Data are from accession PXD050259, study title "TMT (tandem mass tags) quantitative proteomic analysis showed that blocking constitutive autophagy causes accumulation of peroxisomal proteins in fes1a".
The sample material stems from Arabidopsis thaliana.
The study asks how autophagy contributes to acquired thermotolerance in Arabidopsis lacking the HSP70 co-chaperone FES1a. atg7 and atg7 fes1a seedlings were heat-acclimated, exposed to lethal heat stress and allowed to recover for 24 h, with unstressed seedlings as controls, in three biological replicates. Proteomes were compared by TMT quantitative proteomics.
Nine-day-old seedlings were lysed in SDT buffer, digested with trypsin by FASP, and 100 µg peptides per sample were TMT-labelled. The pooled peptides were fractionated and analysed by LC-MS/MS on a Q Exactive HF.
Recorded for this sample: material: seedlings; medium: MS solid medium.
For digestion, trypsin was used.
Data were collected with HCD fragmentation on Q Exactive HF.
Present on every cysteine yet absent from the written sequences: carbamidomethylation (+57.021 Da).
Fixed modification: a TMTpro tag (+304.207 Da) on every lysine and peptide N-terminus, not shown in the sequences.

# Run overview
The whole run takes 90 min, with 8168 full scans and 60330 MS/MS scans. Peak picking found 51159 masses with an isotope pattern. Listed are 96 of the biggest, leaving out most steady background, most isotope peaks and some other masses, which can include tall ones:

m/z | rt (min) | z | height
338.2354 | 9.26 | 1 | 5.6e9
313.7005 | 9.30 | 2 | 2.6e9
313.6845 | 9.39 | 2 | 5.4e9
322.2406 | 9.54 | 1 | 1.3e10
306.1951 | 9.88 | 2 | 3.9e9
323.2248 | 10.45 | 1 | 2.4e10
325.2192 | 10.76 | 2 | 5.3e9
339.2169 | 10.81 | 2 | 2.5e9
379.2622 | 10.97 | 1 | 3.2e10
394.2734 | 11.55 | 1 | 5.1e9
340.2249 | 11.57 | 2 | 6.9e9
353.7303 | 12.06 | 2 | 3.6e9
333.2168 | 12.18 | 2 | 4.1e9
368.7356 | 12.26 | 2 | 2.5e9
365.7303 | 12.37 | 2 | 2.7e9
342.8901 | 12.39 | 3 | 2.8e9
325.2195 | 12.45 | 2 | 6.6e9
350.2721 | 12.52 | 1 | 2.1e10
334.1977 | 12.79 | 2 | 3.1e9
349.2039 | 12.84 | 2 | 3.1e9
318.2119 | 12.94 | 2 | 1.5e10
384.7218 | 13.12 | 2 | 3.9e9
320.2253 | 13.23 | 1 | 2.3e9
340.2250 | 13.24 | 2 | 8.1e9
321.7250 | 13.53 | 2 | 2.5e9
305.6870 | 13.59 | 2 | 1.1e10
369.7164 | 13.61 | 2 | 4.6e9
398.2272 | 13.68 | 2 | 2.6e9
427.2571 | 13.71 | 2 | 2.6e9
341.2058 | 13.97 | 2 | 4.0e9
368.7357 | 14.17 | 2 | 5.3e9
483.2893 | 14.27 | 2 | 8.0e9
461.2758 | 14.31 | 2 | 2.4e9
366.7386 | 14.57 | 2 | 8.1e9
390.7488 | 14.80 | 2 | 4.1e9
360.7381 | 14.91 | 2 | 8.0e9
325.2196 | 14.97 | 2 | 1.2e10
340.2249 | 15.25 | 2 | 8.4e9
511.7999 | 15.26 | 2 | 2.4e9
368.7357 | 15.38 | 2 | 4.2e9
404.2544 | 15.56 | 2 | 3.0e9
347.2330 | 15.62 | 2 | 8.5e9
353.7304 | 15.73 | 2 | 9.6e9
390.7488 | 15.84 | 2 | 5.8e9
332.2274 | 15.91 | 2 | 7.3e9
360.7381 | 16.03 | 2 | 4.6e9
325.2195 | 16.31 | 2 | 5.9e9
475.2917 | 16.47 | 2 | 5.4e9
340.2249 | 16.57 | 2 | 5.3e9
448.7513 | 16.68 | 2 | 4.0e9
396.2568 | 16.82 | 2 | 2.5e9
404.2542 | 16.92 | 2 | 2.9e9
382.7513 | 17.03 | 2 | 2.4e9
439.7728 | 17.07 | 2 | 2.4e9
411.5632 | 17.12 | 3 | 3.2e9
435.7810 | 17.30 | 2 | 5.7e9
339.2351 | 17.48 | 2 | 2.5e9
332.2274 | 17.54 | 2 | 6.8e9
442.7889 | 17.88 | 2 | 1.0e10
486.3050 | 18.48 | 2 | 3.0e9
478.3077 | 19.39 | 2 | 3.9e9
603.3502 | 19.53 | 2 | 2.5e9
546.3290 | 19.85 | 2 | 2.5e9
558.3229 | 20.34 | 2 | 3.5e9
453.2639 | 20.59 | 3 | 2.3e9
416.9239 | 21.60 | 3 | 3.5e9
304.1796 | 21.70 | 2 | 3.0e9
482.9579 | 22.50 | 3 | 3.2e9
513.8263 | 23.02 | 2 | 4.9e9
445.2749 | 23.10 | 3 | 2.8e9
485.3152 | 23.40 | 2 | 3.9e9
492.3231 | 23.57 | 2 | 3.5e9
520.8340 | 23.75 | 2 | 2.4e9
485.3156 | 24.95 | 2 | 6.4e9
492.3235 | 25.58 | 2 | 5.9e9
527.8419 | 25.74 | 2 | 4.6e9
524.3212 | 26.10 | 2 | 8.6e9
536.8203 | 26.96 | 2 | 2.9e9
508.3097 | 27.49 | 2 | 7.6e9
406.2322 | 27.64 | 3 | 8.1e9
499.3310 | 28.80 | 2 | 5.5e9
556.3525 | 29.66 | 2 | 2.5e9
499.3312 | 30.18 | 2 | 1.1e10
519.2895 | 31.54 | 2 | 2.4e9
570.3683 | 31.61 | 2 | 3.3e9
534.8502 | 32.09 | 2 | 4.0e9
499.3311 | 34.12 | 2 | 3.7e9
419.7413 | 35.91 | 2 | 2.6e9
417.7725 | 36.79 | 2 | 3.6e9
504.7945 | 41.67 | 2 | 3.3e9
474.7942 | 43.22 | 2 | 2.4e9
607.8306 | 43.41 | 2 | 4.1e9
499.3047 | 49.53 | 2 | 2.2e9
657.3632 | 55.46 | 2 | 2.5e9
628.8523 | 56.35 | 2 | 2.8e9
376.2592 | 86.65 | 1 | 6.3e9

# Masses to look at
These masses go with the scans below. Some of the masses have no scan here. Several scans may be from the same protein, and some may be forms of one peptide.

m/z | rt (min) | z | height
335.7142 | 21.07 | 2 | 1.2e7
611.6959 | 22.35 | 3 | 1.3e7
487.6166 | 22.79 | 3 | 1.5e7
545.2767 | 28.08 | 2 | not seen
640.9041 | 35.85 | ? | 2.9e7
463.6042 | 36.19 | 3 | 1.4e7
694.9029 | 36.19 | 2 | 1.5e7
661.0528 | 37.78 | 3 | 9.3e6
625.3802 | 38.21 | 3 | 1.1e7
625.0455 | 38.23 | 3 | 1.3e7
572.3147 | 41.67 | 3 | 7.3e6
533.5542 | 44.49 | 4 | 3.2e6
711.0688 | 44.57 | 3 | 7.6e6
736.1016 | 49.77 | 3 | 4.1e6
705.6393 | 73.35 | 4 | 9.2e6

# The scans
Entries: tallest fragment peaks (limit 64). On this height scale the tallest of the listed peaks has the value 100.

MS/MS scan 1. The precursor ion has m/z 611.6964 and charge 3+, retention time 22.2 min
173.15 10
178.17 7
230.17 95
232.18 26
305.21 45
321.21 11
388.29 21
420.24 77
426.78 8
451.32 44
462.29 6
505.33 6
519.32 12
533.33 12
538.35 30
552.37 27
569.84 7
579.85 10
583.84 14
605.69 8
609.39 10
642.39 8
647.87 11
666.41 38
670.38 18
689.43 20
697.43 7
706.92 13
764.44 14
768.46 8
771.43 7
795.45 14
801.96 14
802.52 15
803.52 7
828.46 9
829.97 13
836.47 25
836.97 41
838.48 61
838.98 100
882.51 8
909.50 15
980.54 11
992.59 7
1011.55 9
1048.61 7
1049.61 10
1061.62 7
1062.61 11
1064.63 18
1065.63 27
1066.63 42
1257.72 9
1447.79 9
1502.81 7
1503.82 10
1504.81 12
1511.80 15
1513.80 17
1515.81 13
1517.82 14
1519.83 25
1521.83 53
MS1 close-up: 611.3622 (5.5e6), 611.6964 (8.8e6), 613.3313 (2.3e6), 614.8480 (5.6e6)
Putative IDs: {"DKANEGASK via the M+1 peak": "99%"}
Source protein: Uncharacterized protein (At4g21020, A0A654FRA3)
What each peak is:
451.32	y1 +K
538.35	y2 +S
609.39	y3 +A
666.41	y4 +G
795.45	y5 +E
909.50	y6 +N
980.54	y7 +A
706.92	y8 2+ +K
420.24	b1 +D
426.78	b2 2+ +K
462.29	b3 2+ +A
519.32	b4 2+ +N
583.84	b5 2+ +E
647.87	b7 2+ +GA
605.69	parent-NH3 3+
305.21	tag ion

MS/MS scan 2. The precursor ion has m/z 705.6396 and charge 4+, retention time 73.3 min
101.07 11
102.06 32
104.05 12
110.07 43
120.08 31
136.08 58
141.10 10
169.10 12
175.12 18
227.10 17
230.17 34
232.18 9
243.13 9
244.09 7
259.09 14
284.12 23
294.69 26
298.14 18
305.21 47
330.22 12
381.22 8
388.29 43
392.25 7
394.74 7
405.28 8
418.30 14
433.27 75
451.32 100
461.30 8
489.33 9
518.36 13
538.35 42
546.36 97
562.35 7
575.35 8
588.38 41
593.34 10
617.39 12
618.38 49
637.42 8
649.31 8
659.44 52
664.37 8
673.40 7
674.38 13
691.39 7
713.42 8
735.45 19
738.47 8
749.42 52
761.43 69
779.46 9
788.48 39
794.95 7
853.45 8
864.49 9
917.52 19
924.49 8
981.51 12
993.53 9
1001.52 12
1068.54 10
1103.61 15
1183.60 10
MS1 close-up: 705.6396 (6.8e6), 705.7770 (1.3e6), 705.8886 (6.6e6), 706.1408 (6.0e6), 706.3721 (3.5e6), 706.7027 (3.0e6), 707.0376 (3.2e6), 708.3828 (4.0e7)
Putative IDs: {"QIIEEADQYKEEFHK": "99%"}
Source protein: Clathrin light chain 2 (CLC2, O04209)
What each peak is:
451.32	y1 +K
588.38	y2 +H
294.69	y2 2+
735.45	y3 +F
864.49	y4 +E
993.53	y5 +E
713.42	y6 2+ +K
794.95	y7 2+ +Y
433.27	b1 +Q
546.36	b2 +I
659.44	b3 +I
788.48	b4 +E
917.52	b5 +E
405.28	a1
518.36	a2
243.13	int(IE)
244.09	int(DQ)
259.09	int(EE)
562.35	int(KE)
691.39	int(KEE)
101.07	imm. Q
102.06	imm. E
110.07	imm. H
120.08	imm. F
136.08	imm. Y
305.21	tag ion

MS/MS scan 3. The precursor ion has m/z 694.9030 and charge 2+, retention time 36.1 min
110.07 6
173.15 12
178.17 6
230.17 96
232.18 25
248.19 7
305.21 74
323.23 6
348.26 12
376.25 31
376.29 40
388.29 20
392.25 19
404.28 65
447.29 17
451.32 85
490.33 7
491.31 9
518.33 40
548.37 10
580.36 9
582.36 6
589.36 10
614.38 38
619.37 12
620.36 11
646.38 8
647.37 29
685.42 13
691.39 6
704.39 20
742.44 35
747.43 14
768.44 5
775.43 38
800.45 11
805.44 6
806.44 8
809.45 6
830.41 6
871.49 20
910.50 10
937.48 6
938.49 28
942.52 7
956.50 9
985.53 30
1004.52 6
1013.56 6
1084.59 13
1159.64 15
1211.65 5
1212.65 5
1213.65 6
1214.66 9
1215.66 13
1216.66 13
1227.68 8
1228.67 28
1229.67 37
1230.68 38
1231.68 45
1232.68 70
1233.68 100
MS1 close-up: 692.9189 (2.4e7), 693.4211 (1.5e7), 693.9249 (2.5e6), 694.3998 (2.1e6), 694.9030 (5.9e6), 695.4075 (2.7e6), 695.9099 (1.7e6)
Putative IDs: {"VNEGAYK": "99%"}
Source protein: Uncharacterized protein (At4g21020, A0A654FRA3)
What each peak is:
451.32	y1 +K
614.38	y2 +Y
685.42	y3 +A
742.44	y4 +G
871.49	y5 +E
985.53	y6 +N
404.28	b1 +V
518.33	b2 +N
647.37	b3 +E
704.39	b4 +G
775.43	b5 +A
938.49	b6 +Y
376.29	a1
490.33	a2
619.37	a3
747.43	a5
910.50	a6
305.21	tag ion

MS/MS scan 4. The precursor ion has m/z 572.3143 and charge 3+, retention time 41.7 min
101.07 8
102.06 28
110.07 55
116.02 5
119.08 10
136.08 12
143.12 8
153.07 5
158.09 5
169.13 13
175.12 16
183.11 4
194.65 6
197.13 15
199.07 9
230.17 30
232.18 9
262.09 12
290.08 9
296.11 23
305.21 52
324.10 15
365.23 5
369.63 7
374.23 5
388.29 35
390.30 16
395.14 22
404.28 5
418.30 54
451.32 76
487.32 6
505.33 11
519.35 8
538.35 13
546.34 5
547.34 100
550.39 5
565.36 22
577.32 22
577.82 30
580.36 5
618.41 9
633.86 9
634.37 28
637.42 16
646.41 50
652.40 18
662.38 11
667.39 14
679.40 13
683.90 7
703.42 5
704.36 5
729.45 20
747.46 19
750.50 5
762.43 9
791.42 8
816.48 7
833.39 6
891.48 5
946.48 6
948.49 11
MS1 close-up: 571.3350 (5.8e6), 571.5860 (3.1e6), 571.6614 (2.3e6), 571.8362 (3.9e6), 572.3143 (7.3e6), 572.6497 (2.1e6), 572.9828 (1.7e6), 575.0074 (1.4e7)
Putative IDs: {"IEVTCENNK": "99%"}
Source protein: Clathrin light chain 2 (CLC2, O04209)
What each peak is:
451.32	y1 +K
565.36	y2 +N
679.40	y3 +N
418.30	b1 +I
547.34	b2 +E
646.41	b3 +V
747.46	b4 +T
662.38	y3-NH3
791.42	y4-NH3
729.45	b4-H2O
390.30	a1
519.35	a2
618.41	a3
102.06	imm. E
305.21	tag ion

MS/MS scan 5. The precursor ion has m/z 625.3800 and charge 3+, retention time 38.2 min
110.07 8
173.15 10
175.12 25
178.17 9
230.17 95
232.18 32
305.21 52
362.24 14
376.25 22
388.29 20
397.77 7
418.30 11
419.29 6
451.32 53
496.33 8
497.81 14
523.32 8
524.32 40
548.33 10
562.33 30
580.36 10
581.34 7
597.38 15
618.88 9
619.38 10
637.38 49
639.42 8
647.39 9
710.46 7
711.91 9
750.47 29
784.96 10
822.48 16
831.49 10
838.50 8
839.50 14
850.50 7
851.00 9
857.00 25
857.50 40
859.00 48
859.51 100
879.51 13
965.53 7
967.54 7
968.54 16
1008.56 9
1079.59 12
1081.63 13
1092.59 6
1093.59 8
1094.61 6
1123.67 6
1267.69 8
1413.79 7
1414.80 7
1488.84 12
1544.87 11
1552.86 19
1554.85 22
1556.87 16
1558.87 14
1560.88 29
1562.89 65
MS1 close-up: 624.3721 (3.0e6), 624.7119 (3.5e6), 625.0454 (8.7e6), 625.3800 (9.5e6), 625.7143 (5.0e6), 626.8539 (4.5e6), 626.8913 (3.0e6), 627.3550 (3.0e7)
Putative IDs: {"GKAEELGEK via the M+1 peak": "99%"}
Source protein: Uncharacterized protein (At4g21020, A0A654FRA3)
What each peak is:
451.32	y1 +K
580.36	y2 +E
637.38	y3 +G
750.47	y4 +L
879.51	y5 +E
1008.56	y6 +E
1079.59	y7 +A
362.24	b1 +G
397.77	b2 2+ +K
497.81	b4 2+ +AE
1123.67	b5 +E
562.33	b5 2+
618.88	b6 2+ +L
647.39	b7 2+ +G
711.91	b8 2+ +E
619.38	parent-NH3 3+
305.21	tag ion

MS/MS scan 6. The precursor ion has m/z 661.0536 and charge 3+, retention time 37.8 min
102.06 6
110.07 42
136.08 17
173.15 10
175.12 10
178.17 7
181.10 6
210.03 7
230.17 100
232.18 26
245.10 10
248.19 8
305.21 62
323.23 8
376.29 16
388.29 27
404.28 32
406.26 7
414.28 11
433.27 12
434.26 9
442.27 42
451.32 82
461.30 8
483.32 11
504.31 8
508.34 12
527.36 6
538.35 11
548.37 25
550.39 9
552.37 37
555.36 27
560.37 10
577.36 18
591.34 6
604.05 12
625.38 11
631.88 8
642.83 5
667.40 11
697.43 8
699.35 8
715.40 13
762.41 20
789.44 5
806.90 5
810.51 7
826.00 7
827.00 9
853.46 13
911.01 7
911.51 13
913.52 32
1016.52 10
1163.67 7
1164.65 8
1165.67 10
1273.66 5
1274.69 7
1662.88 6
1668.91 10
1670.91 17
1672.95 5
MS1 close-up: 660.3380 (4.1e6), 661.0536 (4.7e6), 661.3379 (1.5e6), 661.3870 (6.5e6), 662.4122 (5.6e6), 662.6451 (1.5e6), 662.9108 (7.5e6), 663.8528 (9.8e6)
Putative IDs: {"VKEYGEDTK": "99%"}
Source protein: Uncharacterized protein (At4g21020, A0A654FRA3)
What each peak is:
451.32	y1 +K
552.37	y2 +T
667.40	y3 +D
853.46	y5 +GE
1016.52	y6 +Y
789.44	y8 2+ +KE
404.28	b1 +V
483.32	b3 2+ +KE
715.40	b7 2+
376.29	a1
102.06	imm. E
136.08	imm. Y
305.21	tag ion

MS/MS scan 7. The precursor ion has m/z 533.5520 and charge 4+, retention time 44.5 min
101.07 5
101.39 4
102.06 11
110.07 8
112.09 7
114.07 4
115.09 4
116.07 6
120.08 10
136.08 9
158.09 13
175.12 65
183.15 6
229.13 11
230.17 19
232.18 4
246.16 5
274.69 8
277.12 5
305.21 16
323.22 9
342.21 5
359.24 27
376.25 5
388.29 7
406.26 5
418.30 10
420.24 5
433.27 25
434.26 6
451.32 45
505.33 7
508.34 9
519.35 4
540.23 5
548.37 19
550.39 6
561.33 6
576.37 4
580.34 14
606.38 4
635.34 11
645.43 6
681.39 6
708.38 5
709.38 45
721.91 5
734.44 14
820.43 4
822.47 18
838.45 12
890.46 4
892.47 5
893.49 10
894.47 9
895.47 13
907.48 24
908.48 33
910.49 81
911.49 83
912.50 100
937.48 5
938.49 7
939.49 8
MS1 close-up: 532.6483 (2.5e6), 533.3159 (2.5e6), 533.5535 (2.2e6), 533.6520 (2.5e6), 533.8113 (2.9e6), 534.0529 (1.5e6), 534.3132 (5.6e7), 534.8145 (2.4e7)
Putative IDs: {"LTSQPPSEEAAAPPK": "90%"}
Source protein: Clathrin light chain 2 (CLC2, O04209)
What each peak is:
451.32	y1 +K
548.37	y2 +P
274.69	y2 2+
645.43	y3 +P
323.22	y3 2+
418.30	b1 +L
519.35	b2 +T
606.38	b3 +S
734.44	b4 +Q
101.07	imm. Q
102.06	imm. E
305.21	tag ion

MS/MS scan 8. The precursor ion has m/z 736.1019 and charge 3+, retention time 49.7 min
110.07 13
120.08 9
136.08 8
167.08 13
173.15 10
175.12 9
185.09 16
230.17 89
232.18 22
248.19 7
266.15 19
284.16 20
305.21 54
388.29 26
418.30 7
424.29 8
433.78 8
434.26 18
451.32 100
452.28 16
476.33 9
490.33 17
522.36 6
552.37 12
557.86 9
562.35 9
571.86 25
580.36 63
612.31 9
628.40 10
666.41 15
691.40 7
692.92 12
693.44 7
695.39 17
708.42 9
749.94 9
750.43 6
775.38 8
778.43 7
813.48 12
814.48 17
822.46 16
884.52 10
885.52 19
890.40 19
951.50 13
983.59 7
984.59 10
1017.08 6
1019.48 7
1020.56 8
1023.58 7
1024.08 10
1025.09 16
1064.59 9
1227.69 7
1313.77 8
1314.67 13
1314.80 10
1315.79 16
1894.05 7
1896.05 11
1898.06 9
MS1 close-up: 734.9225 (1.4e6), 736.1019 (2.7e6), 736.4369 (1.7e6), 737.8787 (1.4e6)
Putative IDs: {"EKLYLENQEK": "99%"}
Source protein: Clathrin light chain 2 (CLC2, O04209)
What each peak is:
451.32	y1 +K
580.36	y2 +E
708.42	y3 +Q
822.46	y4 +N
951.50	y5 +E
1064.59	y6 +L
434.26	b1 +E
433.78	b2 2+ +K
490.33	b3 2+ +L
571.86	b4 2+ +Y
628.40	b5 2+ +L
692.92	b6 2+ +E
749.94	b7 2+ +N
562.35	y2-H2O
691.40	y3-NH3
136.08	imm. Y
305.21	tag ion

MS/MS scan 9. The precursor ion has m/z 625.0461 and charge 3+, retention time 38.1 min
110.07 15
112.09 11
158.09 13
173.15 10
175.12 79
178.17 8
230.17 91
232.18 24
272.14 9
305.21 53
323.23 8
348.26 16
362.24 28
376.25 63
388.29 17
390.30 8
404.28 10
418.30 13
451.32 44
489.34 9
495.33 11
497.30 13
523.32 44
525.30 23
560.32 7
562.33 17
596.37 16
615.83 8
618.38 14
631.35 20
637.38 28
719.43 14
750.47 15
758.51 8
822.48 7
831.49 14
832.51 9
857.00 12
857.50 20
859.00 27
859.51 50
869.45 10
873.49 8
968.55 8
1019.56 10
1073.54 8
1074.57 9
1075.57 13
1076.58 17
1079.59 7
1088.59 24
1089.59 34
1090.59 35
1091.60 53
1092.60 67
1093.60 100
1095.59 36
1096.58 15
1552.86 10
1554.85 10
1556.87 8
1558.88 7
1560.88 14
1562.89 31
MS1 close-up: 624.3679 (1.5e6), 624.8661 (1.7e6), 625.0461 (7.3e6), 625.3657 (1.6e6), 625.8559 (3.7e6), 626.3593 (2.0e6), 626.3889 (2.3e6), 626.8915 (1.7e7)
Putative IDs: {"GKAEELGEK": "80%"}
Source protein: Uncharacterized protein (At4g21020, A0A654FRA3), if the peptide is right
What each peak is:
451.32	y1 +K
637.38	y3 +GE
750.47	y4 +L
1079.59	y7 +AEE
362.24	b1 +G
562.33	b5 2+
305.21	tag ion

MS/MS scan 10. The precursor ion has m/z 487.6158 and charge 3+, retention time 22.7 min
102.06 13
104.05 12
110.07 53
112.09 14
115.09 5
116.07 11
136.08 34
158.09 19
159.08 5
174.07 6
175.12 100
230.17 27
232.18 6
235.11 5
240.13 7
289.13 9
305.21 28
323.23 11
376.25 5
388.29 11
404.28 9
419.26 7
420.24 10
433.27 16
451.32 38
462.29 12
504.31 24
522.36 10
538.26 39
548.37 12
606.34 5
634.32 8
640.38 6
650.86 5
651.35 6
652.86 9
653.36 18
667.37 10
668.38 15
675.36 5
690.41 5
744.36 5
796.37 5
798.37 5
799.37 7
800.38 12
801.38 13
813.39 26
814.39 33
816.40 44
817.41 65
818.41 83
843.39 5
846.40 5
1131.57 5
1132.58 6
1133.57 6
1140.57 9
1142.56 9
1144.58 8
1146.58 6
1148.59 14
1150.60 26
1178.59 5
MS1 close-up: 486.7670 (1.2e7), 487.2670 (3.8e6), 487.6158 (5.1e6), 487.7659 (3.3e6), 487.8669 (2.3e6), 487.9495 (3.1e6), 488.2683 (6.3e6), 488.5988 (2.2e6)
Putative IDs: {"AKDYAER": "25%"}
Source protein: Uncharacterized protein (At4g21020, A0A654FRA3), if the peptide is right
What each peak is:
175.12	y1 +R
538.26	y4 +YAE
376.25	b1 +A
462.29	b3 2+ +KD
158.09	y1-NH3
102.06	imm. E
112.09	imm. R-NH3
136.08	imm. Y
305.21	tag ion

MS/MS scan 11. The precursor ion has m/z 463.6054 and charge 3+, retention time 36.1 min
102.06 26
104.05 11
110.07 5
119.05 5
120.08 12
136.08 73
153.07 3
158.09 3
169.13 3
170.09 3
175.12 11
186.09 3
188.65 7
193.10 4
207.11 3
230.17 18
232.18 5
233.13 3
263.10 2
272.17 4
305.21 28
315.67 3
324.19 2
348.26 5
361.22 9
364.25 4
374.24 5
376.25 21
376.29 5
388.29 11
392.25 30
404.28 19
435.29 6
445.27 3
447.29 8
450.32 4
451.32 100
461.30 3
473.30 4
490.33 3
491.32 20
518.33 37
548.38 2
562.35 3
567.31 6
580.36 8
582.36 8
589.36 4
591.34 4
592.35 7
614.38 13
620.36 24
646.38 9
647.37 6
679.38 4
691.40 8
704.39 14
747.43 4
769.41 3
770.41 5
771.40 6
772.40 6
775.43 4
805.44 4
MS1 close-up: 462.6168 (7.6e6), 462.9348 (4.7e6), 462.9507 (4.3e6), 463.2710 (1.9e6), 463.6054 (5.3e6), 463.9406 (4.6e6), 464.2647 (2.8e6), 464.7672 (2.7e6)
The same neutral mass as scan 3, at another charge and at about the same time. Recurring here: that scan's b1, b2, b3, b4, b5, y1 and y2.
Putative IDs: {"VNEGAYK": "99%"}
Source protein: Uncharacterized protein (At4g21020, A0A654FRA3)
What each peak is:
451.32	y1 +K
614.38	y2 +Y
404.28	b1 +V
518.33	b2 +N
647.37	b3 +E
704.39	b4 +G
775.43	b5 +A
376.29	a1
490.33	a2
747.43	a5
102.06	imm. E
136.08	imm. Y
305.21	tag ion

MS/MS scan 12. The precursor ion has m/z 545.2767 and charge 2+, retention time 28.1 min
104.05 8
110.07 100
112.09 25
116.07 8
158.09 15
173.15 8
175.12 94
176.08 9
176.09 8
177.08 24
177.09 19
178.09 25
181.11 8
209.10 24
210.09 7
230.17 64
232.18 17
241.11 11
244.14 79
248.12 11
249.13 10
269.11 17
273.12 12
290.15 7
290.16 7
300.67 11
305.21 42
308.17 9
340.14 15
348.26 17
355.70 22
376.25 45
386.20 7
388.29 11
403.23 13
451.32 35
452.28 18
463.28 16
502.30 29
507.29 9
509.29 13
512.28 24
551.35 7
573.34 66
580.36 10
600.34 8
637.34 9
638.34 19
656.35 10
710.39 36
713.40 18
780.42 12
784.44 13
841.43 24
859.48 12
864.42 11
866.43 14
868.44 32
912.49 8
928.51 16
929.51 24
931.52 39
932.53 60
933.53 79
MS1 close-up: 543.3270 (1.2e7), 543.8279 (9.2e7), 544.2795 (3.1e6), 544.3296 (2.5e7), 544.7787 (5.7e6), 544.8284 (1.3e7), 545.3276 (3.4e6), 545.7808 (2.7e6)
Putative IDs: no confident match

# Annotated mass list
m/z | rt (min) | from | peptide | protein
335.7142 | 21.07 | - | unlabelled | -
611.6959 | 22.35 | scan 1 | DKANEGASK via the M+1 peak | Uncharacterized protein (A0A654FRA3)
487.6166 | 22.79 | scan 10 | AKDYAER (only a guess) | Uncharacterized protein (A0A654FRA3), if the peptide is right
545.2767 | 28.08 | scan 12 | unlabelled | -
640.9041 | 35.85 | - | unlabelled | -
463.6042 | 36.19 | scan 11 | VNEGAYK | Uncharacterized protein (A0A654FRA3)
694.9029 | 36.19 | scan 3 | VNEGAYK | Uncharacterized protein (A0A654FRA3)
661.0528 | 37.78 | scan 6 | VKEYGEDTK | Uncharacterized protein (A0A654FRA3)
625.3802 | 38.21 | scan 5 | GKAEELGEK via the M+1 peak | Uncharacterized protein (A0A654FRA3)
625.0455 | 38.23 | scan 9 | GKAEELGEK (uncertain) | Uncharacterized protein (A0A654FRA3), if the peptide is right
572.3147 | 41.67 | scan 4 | IEVTCENNK | CLC2
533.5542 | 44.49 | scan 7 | LTSQPPSEEAAAPPK | CLC2
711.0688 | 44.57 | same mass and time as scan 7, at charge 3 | LTSQPPSEEAAAPPK | CLC2
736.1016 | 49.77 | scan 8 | EKLYLENQEK | CLC2
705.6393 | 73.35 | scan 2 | QIIEEADQYKEEFHK | CLC2

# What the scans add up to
- Scans 1, 3, 5, 6 and 11: 4 peptides of Uncharacterized protein (At4g21020, A0A654FRA3). These scans cover residues 83-91, 136-142, 176-184 and 196-204 of its 266 residues. Scans 9 and 10 may belong here too.
- Scans 2, 4, 7 and 8: 4 peptides of Clathrin light chain 2 (CLC2, O04209). These scans cover residues 115-129, 131-139, 146-155 and 230-244 of its 258 residues.